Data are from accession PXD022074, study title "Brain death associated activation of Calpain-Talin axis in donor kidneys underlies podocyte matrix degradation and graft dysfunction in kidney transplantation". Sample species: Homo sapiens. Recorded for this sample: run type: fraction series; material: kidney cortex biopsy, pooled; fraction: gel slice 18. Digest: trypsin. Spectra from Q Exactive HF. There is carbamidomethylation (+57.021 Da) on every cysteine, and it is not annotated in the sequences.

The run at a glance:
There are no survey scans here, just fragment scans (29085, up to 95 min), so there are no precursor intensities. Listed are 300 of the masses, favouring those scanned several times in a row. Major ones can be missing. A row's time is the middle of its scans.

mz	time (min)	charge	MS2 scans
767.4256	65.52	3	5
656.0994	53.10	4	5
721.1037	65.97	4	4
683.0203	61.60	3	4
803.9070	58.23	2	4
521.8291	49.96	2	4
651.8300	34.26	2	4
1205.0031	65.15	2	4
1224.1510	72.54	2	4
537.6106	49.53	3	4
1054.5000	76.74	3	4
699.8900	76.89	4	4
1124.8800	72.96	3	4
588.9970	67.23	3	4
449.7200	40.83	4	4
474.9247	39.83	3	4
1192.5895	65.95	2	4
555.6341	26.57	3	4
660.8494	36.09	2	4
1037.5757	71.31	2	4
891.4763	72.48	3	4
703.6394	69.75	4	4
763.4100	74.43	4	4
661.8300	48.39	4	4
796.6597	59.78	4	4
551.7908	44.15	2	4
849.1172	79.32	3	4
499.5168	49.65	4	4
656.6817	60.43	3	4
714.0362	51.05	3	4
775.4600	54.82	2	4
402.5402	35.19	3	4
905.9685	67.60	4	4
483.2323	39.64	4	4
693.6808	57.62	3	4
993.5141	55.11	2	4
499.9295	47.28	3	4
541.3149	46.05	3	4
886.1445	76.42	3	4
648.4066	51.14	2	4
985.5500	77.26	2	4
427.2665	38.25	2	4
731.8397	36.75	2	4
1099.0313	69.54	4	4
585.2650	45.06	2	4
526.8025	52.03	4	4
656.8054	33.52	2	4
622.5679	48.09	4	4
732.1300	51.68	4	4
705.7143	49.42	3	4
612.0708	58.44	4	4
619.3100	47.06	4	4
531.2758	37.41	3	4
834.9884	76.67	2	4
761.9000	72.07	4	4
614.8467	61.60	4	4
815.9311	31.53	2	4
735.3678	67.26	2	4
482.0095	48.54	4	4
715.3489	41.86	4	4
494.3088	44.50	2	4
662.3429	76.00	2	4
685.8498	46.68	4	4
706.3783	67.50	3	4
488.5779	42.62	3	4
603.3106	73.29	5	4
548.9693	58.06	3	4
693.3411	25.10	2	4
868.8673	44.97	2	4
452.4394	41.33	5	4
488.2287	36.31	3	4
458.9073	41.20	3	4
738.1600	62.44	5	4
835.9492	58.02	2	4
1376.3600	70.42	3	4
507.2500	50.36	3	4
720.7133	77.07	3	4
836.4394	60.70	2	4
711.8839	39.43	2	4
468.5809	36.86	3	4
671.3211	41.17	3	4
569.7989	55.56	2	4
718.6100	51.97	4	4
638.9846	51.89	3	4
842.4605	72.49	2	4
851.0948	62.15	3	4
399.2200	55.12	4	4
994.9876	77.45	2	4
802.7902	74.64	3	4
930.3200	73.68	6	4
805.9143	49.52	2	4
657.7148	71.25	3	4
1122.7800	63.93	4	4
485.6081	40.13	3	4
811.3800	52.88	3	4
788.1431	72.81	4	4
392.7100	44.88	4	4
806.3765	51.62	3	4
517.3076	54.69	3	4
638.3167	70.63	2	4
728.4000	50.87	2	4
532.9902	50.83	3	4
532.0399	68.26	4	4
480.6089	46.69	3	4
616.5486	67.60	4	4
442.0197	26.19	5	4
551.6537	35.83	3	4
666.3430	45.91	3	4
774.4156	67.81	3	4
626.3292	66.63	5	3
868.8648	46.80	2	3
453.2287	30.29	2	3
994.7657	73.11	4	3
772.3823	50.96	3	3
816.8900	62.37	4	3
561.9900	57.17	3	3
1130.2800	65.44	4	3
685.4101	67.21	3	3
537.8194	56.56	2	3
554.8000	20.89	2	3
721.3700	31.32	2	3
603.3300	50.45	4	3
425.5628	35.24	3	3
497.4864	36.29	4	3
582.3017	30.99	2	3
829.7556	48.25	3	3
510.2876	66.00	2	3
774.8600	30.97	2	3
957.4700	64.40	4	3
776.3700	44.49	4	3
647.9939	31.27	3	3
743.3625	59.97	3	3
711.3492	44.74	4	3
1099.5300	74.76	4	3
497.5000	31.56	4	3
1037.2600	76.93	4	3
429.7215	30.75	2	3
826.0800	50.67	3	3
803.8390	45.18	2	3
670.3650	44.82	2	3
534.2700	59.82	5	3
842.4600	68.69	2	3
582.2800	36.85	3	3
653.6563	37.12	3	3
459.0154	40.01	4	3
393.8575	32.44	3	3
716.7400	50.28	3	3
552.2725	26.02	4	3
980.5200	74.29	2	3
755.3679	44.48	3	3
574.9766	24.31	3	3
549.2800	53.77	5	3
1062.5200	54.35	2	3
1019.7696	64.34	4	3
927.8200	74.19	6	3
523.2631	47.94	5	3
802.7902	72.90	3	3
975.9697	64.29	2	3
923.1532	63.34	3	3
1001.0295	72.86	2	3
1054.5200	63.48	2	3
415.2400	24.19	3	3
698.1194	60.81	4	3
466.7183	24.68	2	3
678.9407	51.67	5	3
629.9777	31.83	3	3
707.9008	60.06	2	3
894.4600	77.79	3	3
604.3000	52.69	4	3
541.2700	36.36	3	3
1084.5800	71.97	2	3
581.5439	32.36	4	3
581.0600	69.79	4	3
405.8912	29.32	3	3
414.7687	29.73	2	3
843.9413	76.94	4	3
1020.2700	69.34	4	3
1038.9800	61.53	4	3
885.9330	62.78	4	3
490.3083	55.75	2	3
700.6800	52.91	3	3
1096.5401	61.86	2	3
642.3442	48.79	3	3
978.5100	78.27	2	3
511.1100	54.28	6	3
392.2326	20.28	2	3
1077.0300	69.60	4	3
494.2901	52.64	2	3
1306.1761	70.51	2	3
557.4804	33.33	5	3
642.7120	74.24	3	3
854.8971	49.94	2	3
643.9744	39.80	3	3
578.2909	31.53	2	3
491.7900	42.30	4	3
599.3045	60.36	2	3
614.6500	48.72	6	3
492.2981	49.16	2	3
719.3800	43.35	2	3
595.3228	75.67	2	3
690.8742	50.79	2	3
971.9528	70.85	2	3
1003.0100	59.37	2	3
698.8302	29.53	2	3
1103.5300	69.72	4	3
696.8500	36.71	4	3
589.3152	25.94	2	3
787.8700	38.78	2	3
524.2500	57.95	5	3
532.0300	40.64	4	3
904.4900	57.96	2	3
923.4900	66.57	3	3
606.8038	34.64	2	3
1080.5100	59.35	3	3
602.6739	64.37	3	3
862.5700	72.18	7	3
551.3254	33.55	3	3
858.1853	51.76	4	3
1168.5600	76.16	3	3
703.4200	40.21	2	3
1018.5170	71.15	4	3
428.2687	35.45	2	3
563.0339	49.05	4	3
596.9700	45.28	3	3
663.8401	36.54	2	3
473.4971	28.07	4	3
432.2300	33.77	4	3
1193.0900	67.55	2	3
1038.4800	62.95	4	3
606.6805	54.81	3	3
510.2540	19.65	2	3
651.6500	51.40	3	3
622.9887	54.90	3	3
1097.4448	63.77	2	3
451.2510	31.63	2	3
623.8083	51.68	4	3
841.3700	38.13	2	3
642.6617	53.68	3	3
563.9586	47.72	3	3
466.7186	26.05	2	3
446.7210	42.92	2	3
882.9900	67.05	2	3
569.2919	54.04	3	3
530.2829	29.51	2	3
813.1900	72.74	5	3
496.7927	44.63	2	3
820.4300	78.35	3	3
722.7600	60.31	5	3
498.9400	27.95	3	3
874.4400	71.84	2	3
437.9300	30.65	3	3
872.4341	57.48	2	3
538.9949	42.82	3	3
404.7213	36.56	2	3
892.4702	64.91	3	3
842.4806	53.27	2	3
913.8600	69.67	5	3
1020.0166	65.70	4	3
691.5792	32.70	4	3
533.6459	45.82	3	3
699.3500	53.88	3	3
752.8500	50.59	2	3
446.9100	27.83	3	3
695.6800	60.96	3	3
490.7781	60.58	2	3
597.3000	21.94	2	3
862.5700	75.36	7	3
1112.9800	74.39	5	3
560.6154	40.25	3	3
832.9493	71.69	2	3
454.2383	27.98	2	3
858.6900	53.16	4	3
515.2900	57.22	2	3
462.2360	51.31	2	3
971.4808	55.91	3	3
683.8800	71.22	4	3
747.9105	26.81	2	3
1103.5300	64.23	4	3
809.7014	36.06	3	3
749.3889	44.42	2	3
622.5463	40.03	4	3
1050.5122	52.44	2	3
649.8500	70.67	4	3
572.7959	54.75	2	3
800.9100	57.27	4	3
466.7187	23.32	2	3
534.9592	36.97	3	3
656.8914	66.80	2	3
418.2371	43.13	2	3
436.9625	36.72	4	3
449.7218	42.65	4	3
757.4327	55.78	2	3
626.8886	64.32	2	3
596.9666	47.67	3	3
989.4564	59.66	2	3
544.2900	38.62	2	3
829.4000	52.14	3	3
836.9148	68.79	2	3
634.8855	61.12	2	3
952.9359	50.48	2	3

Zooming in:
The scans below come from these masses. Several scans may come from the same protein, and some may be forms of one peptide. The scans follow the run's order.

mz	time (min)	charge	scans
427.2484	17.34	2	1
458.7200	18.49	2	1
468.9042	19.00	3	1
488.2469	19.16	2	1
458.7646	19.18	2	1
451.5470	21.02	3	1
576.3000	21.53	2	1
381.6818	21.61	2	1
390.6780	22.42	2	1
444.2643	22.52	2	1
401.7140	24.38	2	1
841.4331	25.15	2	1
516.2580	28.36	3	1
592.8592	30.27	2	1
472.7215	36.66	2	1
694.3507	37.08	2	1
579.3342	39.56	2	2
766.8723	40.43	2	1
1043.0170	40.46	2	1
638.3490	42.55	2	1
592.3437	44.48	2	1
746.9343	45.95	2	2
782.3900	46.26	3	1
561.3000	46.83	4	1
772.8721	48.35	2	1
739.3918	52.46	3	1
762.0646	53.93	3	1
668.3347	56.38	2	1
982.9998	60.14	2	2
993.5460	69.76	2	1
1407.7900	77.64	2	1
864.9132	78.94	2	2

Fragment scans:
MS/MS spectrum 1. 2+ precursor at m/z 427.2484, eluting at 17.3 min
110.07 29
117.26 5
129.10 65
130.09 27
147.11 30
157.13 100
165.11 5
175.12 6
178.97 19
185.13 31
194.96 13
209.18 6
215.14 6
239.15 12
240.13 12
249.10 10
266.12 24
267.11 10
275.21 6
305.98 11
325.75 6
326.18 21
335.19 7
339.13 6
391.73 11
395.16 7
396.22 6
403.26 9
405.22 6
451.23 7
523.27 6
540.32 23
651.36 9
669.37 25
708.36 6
Interpretation: ALEHQKK
ID confidence: secure, 99%
Protein: Programmed cell death protein 10 (PDCD10, Q9BUL8)
Peak identities: imm(H) 110.07, y(1)-H2O 129.10, y(1)-NH3 130.09, y(1) 147.11, a(2) 157.13, b(2) 185.13, int EH-H2O 249.10, int HQ 266.12, int EH 267.11, y(2) 275.21, y(5)-H2O 2+ 326.18, y(5) 2+ 335.19, y(6) 2+ 391.73, int EHQ 395.16, y(3) 403.26, b(4) 451.23, y(4) 540.32, y(5)-H2O 651.36, y(5) 669.37

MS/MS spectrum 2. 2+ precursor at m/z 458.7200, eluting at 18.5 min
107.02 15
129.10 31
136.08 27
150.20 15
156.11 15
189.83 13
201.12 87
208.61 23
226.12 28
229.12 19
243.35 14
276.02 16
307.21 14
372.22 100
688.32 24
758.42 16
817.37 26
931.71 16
Interpretation: VEDSNPQK
ID confidence: probable, 90%
Protein: Thymocyte nuclear protein 1 (THYN1, Q9P016)
Peak identities: y(1)-H2O 129.10, a(2) 201.12, int PQ 226.12, b(2) 229.12, y(3) 372.22, y(6) 688.32, y(7) 817.37

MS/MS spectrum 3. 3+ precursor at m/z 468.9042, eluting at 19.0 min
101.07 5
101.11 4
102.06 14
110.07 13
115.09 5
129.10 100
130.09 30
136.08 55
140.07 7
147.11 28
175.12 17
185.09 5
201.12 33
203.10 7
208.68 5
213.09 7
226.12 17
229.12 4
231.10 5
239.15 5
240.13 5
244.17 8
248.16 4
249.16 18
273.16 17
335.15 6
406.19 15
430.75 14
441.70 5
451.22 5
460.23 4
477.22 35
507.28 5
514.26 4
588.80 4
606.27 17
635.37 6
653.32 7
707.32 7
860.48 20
Interpretation: VEDSNPQKTSATK
ID confidence: secure, 99%
Protein: Thymocyte nuclear protein 1 (THYN1, Q9P016)
Peak identities: imm(Q) 101.07, imm(K) 101.11, imm(E) 102.06, y(1)-H2O 129.10, y(1)-NH3 130.09, y(1) 147.11, a(2) 201.12, b(2) 229.12, y(2) 248.16, y(8) 2+ 430.75, y(5) 507.28, y(11) 2+ 588.80, y(6) 635.37, y(12) 2+ 653.32, y(8) 860.48

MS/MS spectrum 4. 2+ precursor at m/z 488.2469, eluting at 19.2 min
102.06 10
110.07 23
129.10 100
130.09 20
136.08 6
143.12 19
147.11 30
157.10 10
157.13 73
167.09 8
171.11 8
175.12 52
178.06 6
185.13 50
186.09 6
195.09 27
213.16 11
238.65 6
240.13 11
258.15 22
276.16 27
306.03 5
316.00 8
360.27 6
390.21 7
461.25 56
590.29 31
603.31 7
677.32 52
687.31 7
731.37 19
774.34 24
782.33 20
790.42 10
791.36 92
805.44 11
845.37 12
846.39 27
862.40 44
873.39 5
Interpretation: LANSEANTR
ID confidence: secure, 99%
Protein: Pleckstrin homology domain-containing family F member 2 (PLEKHF2, Q9H8W4)
Peak identities: imm(E) 102.06, a(2) 157.13, y(1) 175.12, b(2) 185.13, int AN 186.09, y(3) 390.21, y(4) 461.25, y(5) 590.29, y(6) 677.32, y(7)-NH3 774.34, y(7) 791.36, y(8)-NH3 845.37, y(8) 862.40

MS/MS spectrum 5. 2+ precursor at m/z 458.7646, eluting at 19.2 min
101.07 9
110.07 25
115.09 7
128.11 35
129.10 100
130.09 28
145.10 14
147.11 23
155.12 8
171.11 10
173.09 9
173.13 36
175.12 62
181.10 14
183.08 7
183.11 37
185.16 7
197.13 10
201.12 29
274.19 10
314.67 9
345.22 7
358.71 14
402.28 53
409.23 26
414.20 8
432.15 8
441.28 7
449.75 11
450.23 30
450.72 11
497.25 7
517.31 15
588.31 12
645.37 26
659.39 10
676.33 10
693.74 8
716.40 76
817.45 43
Interpretation: VTAQDVRK
ID confidence: secure, 99%
Protein: Moesin (MSN, P26038)
Peak identities: imm(Q) 101.07, y(1)-H2O 129.10, y(1)-NH3 130.09, int TA-CO 145.10, y(1) 147.11, int TA 173.09, a(2) 173.13, b(2)-H2O 183.11, b(2) 201.12, y(5)-NH3 2+ 314.67, y(6) 2+ 358.71, y(3) 402.28, y(7) 2+ 409.23, int AQDV 414.20, prec-H2O 2+ 449.75, y(4) 517.31, y(5) 645.37, y(6) 716.40, y(7) 817.45

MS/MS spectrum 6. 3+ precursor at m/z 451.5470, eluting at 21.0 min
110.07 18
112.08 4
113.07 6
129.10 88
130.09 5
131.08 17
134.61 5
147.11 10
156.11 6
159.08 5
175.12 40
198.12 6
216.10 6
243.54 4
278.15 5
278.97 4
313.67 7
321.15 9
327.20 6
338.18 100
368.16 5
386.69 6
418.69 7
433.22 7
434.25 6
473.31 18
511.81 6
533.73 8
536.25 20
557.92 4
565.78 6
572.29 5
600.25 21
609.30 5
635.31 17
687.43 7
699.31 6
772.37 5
Interpretation: ASKETHVM(+15.99)DYR
ID confidence: secure, 99%
Protein: Proteasome activator complex subunit 2 (PSME2, Q9UL46)
Peak identities: imm(H) 110.07, a(2) 131.08, b(2) 159.08, y(1) 175.12, y(2)-NH3 321.15, y(2) 338.18, int ETH 368.16, y(6)-CH4SO 2+ 386.69, y(6) 2+ 418.69, y(8) 2+ 533.73, y(4)-CH4SO 536.25, y(4) 600.25, y(5)-CH4SO 635.31, y(5) 699.31

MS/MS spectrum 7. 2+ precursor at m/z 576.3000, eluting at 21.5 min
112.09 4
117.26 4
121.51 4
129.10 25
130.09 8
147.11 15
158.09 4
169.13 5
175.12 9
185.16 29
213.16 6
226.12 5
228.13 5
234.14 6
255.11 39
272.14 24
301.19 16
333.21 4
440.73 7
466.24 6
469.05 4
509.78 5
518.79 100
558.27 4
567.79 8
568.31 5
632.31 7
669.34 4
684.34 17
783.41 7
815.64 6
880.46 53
Interpretation: DRPVGGSPGGPR
ID confidence: secure, 99%
Protein: E3 ubiquitin-protein ligase ZNRF2 (ZNRF2, Q8NHG8)
Peak identities: imm(R-NH3) 112.09, y(1)-NH3 158.09, y(1) 175.12, b(2)-NH3 255.11, b(2) 272.14, y(10) 2+ 440.73, y(5)-NH3 466.24, y(11)-H2O 2+ 509.78, y(11) 2+ 518.79, prec-NH3 2+ 567.79, b(7) 669.34, y(8) 684.34, y(9) 783.41, y(10) 880.46

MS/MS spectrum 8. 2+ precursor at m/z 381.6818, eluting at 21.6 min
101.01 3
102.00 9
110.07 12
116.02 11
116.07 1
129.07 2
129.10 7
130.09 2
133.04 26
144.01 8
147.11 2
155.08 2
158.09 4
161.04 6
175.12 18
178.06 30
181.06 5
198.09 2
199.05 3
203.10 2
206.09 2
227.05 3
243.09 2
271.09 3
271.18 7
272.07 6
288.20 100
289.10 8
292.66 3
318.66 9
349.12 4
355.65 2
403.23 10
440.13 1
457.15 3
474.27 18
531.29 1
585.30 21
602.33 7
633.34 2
Interpretation: GACGELR
ID confidence: probable, 95%
Protein: ATP-binding cassette sub-family C member 10 (ABCC10, Q5T3U5)
Peak identities: b(2) 129.07, imm(C(cam)) 133.04, y(1)-NH3 158.09, y(1) 175.12, b(3)-H2O 271.09, y(2)-NH3 271.18, y(2) 288.20, b(3) 289.10, b(5)-H2O 457.15, y(4) 474.27

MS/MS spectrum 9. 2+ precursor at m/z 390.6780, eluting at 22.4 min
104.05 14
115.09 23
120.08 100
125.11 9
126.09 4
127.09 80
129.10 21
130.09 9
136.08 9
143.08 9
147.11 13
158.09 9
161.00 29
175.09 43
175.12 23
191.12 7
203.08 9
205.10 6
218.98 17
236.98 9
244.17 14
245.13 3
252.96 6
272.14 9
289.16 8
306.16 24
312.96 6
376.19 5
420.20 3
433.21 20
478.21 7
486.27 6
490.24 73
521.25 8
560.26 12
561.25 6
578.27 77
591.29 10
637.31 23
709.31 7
Interpretation: AMGTMNR
ID confidence: secure, 99%
Protein: Charged multivesicular body protein 2a (CHMP2A, O43633)
Peak identities: imm(M) 104.05, y(1)-NH3 158.09, a(2) 175.09, y(1) 175.12, b(2) 203.08, y(2)-NH3 272.14, y(2) 289.16, y(3) 420.20, y(4) 521.25, y(5)-H2O 560.26, y(5) 578.27, y(6) 709.31
Another precursor seems to contribute: AAFGGSGGR (2+), giving b(2) 143.08, y(4) 376.19, y(5) 433.21, y(6) 490.24, y(7) 637.31

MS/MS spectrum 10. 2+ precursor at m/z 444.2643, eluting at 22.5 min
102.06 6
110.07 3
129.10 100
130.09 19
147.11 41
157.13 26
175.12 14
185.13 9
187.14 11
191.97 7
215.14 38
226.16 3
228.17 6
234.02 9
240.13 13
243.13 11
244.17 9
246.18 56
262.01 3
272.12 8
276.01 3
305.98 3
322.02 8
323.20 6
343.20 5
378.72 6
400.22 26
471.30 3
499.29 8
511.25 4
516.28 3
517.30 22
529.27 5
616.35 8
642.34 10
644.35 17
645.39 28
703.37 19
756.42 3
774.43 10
Interpretation: LEKGVDVK
ID confidence: secure, 99%
Protein: Thymocyte nuclear protein 1 (THYN1, Q9P016)
Peak identities: imm(E) 102.06, y(1)-H2O 129.10, y(1)-NH3 130.09, y(1) 147.11, a(2) 215.14, y(2)-H2O 228.17, b(2) 243.13, y(2) 246.18, int GVD 272.12, y(6) 2+ 323.20, y(3)-H2O 343.20, y(7)-H2O 2+ 378.72, int KGVD 400.22, y(5)-H2O 499.29, y(5) 517.30, b(6) 642.34, y(6) 645.39, y(7)-H2O 756.42, y(7) 774.43

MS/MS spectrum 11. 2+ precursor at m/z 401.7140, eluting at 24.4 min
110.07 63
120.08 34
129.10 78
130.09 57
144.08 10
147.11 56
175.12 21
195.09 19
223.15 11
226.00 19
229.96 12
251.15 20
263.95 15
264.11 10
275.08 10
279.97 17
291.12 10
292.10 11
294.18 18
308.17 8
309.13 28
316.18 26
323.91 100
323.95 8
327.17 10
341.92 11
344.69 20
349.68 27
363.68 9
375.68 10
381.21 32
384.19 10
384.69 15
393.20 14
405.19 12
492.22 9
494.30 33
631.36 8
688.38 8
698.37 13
Interpretation: NGHLSFK
ID confidence: secure, 99%
Protein: Glucosamine-6-phosphate deaminase 2 (GNPDA2, Q8TDQ7)
Peak identities: imm(H) 110.07, imm(F) 120.08, y(1)-H2O 129.10, y(1)-NH3 130.09, a(2) 144.08, y(1) 147.11, int GH 195.09, int HL-CO 223.15, int HL 251.15, b(3)-H2O 291.12, b(3)-NH3 292.10, y(2) 294.18, int GHL 308.17, b(3) 309.13, y(5) 2+ 316.18, y(6) 2+ 344.69, y(3) 381.21, prec-NH3 2+ 393.20, b(4)-NH3 405.19, b(5)-NH3 492.22, y(4) 494.30, y(5) 631.36, y(6) 688.38

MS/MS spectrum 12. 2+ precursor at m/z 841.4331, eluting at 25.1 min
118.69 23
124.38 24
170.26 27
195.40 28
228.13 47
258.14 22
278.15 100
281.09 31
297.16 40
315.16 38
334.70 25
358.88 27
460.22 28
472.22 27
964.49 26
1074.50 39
Interpretation: LNSYIQGKNEKEMK
ID confidence: uncertain, 60%
Protein: Heme-binding protein 2 (HEBP2, Q9Y5Z4), if the peptide is right
Peak identities: b(2) 228.13, y(2) 278.15, b(3)-H2O 297.16, b(3) 315.16, b(4)-H2O 460.22

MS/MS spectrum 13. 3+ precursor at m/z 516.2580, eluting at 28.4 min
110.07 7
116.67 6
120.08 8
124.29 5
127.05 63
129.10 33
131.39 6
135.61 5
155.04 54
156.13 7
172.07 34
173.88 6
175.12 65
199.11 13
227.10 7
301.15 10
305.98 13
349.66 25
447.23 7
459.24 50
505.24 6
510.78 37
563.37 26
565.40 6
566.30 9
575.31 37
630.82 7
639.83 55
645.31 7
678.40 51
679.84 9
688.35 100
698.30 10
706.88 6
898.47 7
Interpretation: unknown

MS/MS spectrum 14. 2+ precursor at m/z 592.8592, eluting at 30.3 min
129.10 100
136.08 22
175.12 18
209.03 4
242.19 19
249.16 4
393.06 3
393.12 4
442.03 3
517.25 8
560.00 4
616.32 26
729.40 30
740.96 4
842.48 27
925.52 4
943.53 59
Interpretation: LKTLLVNNNR
ID confidence: secure, 99%
Protein: U2 small nuclear ribonucleoprotein A' (SNRPA1, P09661)
Peak identities: y(1) 175.12, b(2) 242.19, y(4) 517.25, y(5) 616.32, y(6) 729.40, y(7) 842.48, y(8)-H2O 925.52, y(8) 943.53

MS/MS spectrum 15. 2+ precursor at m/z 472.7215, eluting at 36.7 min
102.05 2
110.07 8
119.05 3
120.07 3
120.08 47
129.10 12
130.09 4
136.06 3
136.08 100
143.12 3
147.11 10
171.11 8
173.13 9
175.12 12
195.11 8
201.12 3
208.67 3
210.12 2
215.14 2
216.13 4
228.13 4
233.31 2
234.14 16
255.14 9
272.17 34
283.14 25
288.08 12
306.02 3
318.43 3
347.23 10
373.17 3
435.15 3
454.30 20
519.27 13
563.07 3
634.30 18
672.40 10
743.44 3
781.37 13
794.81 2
Interpretation: YFDGDLSK
ID confidence: secure, 99%
Protein: Glucosamine-6-phosphate deaminase 2 (GNPDA2, Q8TDQ7)
Peak identities: imm(F) 120.08, y(1)-H2O 129.10, y(1)-NH3 130.09, imm(Y) 136.08, y(1) 147.11, int LS-CO 173.13, int LS 201.12, y(2)-H2O 216.13, y(2) 234.14, a(2) 283.14, int DGD 288.08, y(3) 347.23, int GDLS 373.17, int FDGD 435.15, y(5) 519.27, y(6) 634.30, y(7) 781.37

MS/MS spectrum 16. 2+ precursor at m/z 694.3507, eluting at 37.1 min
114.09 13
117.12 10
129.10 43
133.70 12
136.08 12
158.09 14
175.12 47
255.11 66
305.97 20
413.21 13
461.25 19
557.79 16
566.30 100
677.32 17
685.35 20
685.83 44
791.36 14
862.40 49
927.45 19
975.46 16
Compared with scan 4, the neutral mass is about 412.21 Da heavier. Shared peaks include that scan's y(1), y(4), y(6), y(7) and y(8).
Interpretation: (+42.01)-VDRLANSEANTR
ID confidence: secure, 99%
Protein: Pleckstrin homology domain-containing family F member 2 (PLEKHF2, Q9H8W4)
Peak identities: a(1) 114.09, y(1)-NH3 158.09, y(1) 175.12, b(3) 413.21, y(4) 461.25, y(10)-NH3 2+ 557.79, y(10) 2+ 566.30, y(6) 677.32, prec-H2O 2+ 685.35, prec-NH3 2+ 685.83, y(7) 791.36, y(8) 862.40, b(8) 927.45

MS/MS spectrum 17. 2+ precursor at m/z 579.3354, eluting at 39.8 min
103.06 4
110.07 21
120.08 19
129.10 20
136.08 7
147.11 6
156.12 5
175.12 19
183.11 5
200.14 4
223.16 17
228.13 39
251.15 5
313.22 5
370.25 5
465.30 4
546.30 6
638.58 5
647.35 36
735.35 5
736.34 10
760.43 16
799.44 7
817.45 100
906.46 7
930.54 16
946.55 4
Interpretation: AGVIGLTQTAAR
ID confidence: secure, 99%
Protein: (3R)-3-hydroxyacyl-CoA dehydrogenase (HSD17B8, Q92506)
Peak identities: y(1) 175.12, a(3) 200.14, b(3) 228.13, y(5) 546.30, y(6) 647.35, y(7) 760.43, y(8)-H2O 799.44, y(8) 817.45, y(9) 930.54

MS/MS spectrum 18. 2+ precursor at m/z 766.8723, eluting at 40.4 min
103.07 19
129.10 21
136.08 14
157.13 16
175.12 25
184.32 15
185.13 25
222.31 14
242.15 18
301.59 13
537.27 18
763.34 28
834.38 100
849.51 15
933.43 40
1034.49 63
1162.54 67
Interpretation: unassigned

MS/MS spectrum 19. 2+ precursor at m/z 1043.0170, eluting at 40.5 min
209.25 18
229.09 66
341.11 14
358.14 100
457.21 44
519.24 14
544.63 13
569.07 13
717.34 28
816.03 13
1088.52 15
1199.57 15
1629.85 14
Interpretation: NNEVWLIQKNEPTKENE
ID confidence: probable, 90%
Protein: Heme-binding protein 2 (HEBP2, Q9Y5Z4)
Peak identities: b(2) 229.09, b(3)-NH3 341.11, b(3) 358.14, b(4) 457.21, y(4) 519.24, y(6) 717.34, y(9) 1088.52

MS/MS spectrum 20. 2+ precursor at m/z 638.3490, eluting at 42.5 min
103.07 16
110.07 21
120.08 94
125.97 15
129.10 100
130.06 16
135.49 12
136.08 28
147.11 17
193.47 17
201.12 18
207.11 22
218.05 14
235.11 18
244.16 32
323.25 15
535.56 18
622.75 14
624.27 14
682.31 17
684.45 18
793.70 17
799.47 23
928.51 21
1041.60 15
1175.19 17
Interpretation: FSIEDLKAQPK
ID confidence: secure, 99%
Protein: Thymocyte nuclear protein 1 (THYN1, Q9P016)
Peak identities: imm(F) 120.08, y(1)-H2O 129.10, y(1) 147.11, int SI 201.12, a(2) 207.11, b(2) 235.11, y(2) 244.16, y(7) 799.47, y(8) 928.51, y(9) 1041.60

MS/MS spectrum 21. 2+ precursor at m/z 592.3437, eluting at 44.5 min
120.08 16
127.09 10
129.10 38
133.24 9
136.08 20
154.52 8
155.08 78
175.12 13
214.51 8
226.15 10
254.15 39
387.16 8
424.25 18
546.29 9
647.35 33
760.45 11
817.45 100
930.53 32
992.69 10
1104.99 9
Against scan 17, the neutral mass is about 26.02 Da heavier. The peaks in common include that scan's y(1), y(6), y(8) and y(9). Shifted by that mass: that scan's b(3) to 254.15.
Interpretation: (+26.02)-AGVIGLTQTAAR
ID confidence: probable, 90%
Protein: (3R)-3-hydroxyacyl-CoA dehydrogenase (HSD17B8, Q92506)
Peak identities: a(2) 127.09, b(2) 155.08, y(1) 175.12, a(3) 226.15, b(3) 254.15, b(5) 424.25, y(6) 647.35, y(8) 817.45, y(9) 930.53

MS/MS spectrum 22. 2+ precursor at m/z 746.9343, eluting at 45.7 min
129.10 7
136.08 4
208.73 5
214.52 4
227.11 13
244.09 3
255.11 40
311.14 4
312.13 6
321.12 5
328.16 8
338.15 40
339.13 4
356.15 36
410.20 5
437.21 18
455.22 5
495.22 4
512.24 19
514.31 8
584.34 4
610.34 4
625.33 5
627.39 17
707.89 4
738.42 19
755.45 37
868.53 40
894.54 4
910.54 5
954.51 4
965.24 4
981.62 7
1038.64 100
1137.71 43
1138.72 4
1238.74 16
Interpretation: KPPIYRQHAARR
ID confidence: uncertain, 60%
Protein: Actin-binding LIM protein 2 (ABLIM2, Q6H8Q1), if the peptide is right
Peak identities: imm(Y) 136.08, y(5) 610.34, y(6) 738.42, b(6) 755.45

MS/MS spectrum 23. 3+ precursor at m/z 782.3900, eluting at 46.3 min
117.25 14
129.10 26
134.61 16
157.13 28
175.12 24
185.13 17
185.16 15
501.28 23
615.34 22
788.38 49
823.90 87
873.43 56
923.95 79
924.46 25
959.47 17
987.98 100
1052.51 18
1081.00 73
Interpretation: LAGEGATVAACDLDRAAAQETVR
ID confidence: secure, 99%
Protein: (3R)-3-hydroxyacyl-CoA dehydrogenase (HSD17B8, Q92506)
Peak identities: a(2) 157.13, y(1) 175.12, b(2) 185.13, y(9) 2+ 501.28, y(11) 2+ 615.34, y(14) 2+ 788.38, y(15) 2+ 823.90, y(16) 2+ 873.43, y(17) 2+ 923.95, y(18) 2+ 959.47, y(19) 2+ 987.98, y(20) 2+ 1052.51, y(21) 2+ 1081.00

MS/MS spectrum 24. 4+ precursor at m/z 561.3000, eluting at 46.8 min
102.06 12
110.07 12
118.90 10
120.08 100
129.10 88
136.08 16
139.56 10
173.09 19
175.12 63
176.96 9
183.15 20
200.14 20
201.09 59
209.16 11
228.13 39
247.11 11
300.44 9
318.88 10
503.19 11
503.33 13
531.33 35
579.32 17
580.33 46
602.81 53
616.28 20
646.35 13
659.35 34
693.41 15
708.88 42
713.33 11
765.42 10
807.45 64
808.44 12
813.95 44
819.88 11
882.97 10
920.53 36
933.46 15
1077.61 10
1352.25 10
Interpretation: VCENIPIVLCGNKVDIKDR
ID confidence: secure, 99%
Protein: GTP-binding nuclear protein Ran (RAN, P62826)
Peak identities: imm(E) 102.06, y(1) 175.12, b(4) 503.19, y(4) 531.33, y(10) 2+ 602.81, b(5) 616.28, y(5) 646.35, y(11) 2+ 659.35, y(12) 2+ 708.88, b(6) 713.33, y(13) 2+ 765.42, y(14) 2+ 813.95

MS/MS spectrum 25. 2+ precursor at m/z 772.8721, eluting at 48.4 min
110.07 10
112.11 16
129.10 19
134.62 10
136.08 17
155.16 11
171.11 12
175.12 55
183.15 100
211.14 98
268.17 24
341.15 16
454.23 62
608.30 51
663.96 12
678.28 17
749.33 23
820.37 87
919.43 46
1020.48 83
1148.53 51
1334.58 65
Interpretation: (+26.02)-LAGEGATVAACDLDR
ID confidence: probable, 85%
Protein: (3R)-3-hydroxyacyl-CoA dehydrogenase (HSD17B8, Q92506)
Peak identities: a(1) 112.11, int VA 171.11, y(1) 175.12, a(2) 183.15, b(2) 211.14, b(3) 268.17, b(5) 454.23, b(7)-H2O 608.30, y(5) 678.28, y(6) 749.33, y(7) 820.37, y(8) 919.43, y(9) 1020.48, y(11) 1148.53, y(13) 1334.58

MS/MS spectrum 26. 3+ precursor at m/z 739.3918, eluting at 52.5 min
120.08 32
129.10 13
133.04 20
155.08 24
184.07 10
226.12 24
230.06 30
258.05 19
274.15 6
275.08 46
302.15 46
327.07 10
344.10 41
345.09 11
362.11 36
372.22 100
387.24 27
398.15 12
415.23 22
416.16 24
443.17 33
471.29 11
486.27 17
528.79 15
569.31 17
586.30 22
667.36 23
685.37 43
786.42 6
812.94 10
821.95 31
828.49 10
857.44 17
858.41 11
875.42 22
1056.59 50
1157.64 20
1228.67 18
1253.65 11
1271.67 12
Interpretation: CNSVLPGFIATPMTQKVPQK
ID confidence: secure, 99%
Protein: (3R)-3-hydroxyacyl-CoA dehydrogenase (HSD17B8, Q92506)
Peak identities: imm(F) 120.08, y(1)-H2O 129.10, a(1) 133.04, int PG 155.08, int PQ 226.12, b(2)-NH3 258.05, b(2) 275.08, int PGF 302.15, b(3)-H2O 344.10, b(3)-NH3 345.09, b(3) 362.11, y(3) 372.22, int LPGF 415.23, b(4)-H2O 443.17, y(4) 471.29, int PGFIA 486.27, y(9) 2+ 528.79, int PMTQK 586.30, int PMTQKV 685.37, y(15)-H2O 2+ 812.94, y(15) 2+ 821.95, y(7) 828.49, y(9) 1056.59, y(10) 1157.64, y(11) 1228.67

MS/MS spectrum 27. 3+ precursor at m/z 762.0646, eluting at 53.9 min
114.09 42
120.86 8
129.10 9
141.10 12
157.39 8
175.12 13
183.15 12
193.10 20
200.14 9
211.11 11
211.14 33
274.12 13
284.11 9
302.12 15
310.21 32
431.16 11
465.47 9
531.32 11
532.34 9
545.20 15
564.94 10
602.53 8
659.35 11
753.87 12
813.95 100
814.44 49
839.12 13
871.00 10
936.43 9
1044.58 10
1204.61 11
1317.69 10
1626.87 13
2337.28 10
Compared with scan 24, the neutral mass is about 42.00 Da heavier. Shared peaks include scan 24's y(1), y(4), y(11) 2+ and y(14) 2+. Moved by the same mass: scan 24's b(4) to 545.20.
Interpretation: (+42.01)-VCENIPIVLCGNKVDIKDR
ID confidence: probable, 85%
Protein: GTP-binding nuclear protein Ran (RAN, P62826)
Peak identities: a(1) 114.09, y(1) 175.12, int IP-CO 183.15, int IP 211.14, a(2) 274.12, b(2)-H2O 284.11, b(2) 302.12, int PIV 310.21, b(3) 431.16, y(4) 531.32, b(4) 545.20, y(11) 2+ 659.35, y(14) 2+ 813.95, y(9) 1044.58, y(10) 1204.61, y(11) 1317.69

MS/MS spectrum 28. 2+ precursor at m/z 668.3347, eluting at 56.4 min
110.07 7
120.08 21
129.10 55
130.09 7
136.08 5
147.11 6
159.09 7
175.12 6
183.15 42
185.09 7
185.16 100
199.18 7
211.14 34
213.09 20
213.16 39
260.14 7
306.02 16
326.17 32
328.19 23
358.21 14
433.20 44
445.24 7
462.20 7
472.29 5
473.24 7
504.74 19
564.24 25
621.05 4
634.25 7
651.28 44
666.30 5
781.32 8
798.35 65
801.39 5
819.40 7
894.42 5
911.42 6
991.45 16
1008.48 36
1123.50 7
Interpretation: LVDPLFSMKDGN
ID confidence: secure, 99%
Protein: Glucosamine-6-phosphate deaminase 2 (GNPDA2, Q8TDQ7)
Peak identities: imm(F) 120.08, int PL-CO 183.15, int DP-CO 185.09, a(2) 185.16, int PL 211.14, int DP 213.09, b(2) 213.16, int MK 260.14, int DPL 326.17, b(3) 328.19, int PLF 358.21, y(4) 433.20, int PLFS 445.24, int SMKD 462.20, int DPLF 473.24, y(9) 2+ 504.74, y(5) 564.24, y(6)-NH3 634.25, y(6) 651.28, y(7)-NH3 781.32, y(7) 798.35, y(8) 911.42, y(9)-NH3 991.45, y(9) 1008.48, y(10) 1123.50

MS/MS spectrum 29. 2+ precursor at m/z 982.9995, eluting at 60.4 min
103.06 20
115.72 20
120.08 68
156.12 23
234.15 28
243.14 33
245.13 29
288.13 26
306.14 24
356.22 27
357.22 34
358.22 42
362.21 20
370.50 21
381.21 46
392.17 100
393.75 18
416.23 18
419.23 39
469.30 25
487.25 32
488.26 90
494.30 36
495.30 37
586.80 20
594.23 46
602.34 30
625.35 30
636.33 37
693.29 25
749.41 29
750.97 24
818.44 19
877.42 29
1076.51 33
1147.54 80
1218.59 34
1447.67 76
Interpretation: GTFLVTQAAAQALVSN(+0.98)GCR
ID confidence: secure, 98%
Protein: (3R)-3-hydroxyacyl-CoA dehydrogenase (HSD17B8, Q92506)
Peak identities: imm(F) 120.08, b(3)-H2O 288.13, b(3) 306.14, int TFL 362.21, y(3) 392.17, b(4) 419.23, y(5) 594.23, y(6) 693.29, b(8) 818.44, y(8) 877.42, y(10) 1076.51, y(11) 1147.54, y(12) 1218.59, y(14) 1447.67

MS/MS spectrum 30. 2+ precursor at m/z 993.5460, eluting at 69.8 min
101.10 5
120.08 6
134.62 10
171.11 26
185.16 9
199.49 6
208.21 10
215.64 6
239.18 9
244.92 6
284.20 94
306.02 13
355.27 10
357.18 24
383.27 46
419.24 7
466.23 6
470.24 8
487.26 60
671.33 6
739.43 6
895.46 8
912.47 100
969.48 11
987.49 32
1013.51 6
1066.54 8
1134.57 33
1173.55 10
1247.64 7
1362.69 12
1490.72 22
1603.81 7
Interpretation: AVIVIQDIFGW(+15.99)QLPNTR
ID confidence: favoured, 70%
Protein: Carboxymethylenebutenolidase homolog (CMBL, Q96DG6), if the peptide is right
Peak identities: imm(F) 120.08, b(2) 171.11, b(3) 284.20, a(4) 355.27, int IQD 357.18, b(4) 383.27, y(4)-NH3 470.24, y(4) 487.26, b(7) 739.43, y(7)-H2O 912.47, y(8)-H2O 969.48, y(8) 987.49, y(9) 1134.57, y(10) 1247.64, y(11) 1362.69, y(12) 1490.72, y(13) 1603.81

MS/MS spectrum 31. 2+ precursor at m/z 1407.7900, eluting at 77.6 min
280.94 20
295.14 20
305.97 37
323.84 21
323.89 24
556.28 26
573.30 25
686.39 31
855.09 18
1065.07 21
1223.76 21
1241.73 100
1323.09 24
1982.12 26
Interpretation: NPTLFIFAENDVVIPLKDVSLLTQK
ID confidence: uncertain, 60%
Protein: Carboxymethylenebutenolidase homolog (CMBL, Q96DG6), if the peptide is right
Peak identities: b(3)-H2O 295.14, b(5)-NH3 556.28, b(5) 573.30, b(6) 686.39, y(11) 1241.73, y(18) 1982.12

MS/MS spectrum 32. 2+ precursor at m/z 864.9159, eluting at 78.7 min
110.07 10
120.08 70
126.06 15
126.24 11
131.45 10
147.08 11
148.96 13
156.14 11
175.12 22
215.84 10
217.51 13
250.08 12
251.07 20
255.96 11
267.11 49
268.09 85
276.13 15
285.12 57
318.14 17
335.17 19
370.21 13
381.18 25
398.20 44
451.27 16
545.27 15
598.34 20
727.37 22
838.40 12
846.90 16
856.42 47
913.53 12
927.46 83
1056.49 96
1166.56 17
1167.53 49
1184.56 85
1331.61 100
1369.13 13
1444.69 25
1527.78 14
Interpretation: (+42.01)-QNLFQEAEEFLYR
ID confidence: favoured, 80%
Protein: Proteasome activator complex subunit 2 (PSME2, Q9UL46), if the peptide is right
Peak identities: imm(F) 120.08, y(1) 175.12, b(2)-H2O 267.11, b(2)-NH3 268.09, int FQ 276.13, b(2) 285.12, a(3) 370.21, b(3)-NH3 381.18, b(3) 398.20, y(3) 451.27, b(4) 545.27, y(4) 598.34, y(5) 727.37, y(6)-H2O 838.40, y(6) 856.42, y(7) 927.46, y(8) 1056.49, y(9)-H2O 1166.56, y(9)-NH3 1167.53, y(9) 1184.56, y(10) 1331.61, y(11) 1444.69

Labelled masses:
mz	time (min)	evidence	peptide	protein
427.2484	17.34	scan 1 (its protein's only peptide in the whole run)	ALEHQKK	PDCD10 (rests on one peptide)
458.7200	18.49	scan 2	VEDSNPQK	THYN1
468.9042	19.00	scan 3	VEDSNPQKTSATK	THYN1
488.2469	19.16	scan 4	LANSEANTR	PLEKHF2
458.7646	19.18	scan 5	VTAQDVRK	MSN
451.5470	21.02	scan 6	ASKETHVM(+15.99)DYR	PSME2
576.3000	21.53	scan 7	DRPVGGSPGGPR	ZNRF2
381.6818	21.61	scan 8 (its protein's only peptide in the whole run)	GACGELR	ABCC10 (rests on one peptide)
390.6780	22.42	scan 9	AMGTMNR	CHMP2A
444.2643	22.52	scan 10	LEKGVDVK	THYN1
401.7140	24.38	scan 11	NGHLSFK	GNPDA2
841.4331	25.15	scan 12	LNSYIQGKNEKEMK (uncertain)	HEBP2, if the peptide is right
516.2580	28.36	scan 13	unknown	-
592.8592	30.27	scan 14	LKTLLVNNNR	SNRPA1
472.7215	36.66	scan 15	YFDGDLSK	GNPDA2
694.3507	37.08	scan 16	(+42.01)-VDRLANSEANTR	PLEKHF2
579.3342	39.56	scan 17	AGVIGLTQTAAR	HSD17B8
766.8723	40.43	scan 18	unknown	-
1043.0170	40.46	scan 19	NNEVWLIQKNEPTKENE	HEBP2
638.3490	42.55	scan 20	FSIEDLKAQPK	THYN1
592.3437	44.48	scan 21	(+26.02)-AGVIGLTQTAAR	HSD17B8
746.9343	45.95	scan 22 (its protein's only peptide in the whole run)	KPPIYRQHAARR (uncertain)	ABLIM2, if the peptide is right (rests on one peptide)
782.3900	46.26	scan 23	LAGEGATVAACDLDRAAAQETVR	HSD17B8
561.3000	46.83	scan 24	VCENIPIVLCGNKVDIKDR	RAN
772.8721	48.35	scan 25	(+26.02)-LAGEGATVAACDLDR	HSD17B8
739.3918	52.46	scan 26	CNSVLPGFIATPMTQKVPQK	HSD17B8
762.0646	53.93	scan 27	(+42.01)-VCENIPIVLCGNKVDIKDR	RAN
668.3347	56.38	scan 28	LVDPLFSMKDGN	GNPDA2
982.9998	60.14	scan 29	GTFLVTQAAAQALVSN(+0.98)GCR	HSD17B8
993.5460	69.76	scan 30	AVIVIQDIFGW(+15.99)QLPNTR (uncertain)	CMBL, if the peptide is right
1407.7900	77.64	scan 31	NPTLFIFAENDVVIPLKDVSLLTQK (uncertain)	CMBL, if the peptide is right
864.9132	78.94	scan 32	(+42.01)-QNLFQEAEEFLYR (uncertain)	PSME2, if the peptide is right

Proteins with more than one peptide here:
- Scans 2, 3, 10 and 20: 4 peptides of Thymocyte nuclear protein 1 (THYN1, Q9P016). These scans cover residues 35-47 and 67-85 of its 225 residues.
- Scans 4 and 16: 2 peptides of Pleckstrin homology domain-containing family F member 2 (PLEKHF2, Q9H8W4). These scans cover residues 2-13 of its 249 residues.
- Scans 11, 15 and 28: 3 peptides of Glucosamine-6-phosphate deaminase 2 (GNPDA2, Q8TDQ7). These scans cover residues 58-64, 173-180 and 265-276 of its 276 residues.
- Scans 17, 21, 23, 25, 26 and 29: 5 peptides of (3R)-3-hydroxyacyl-CoA dehydrogenase (HSD17B8, Q92506). These scans cover residues 31-53, 130-148, 174-185 and 194-213 of its 261 residues.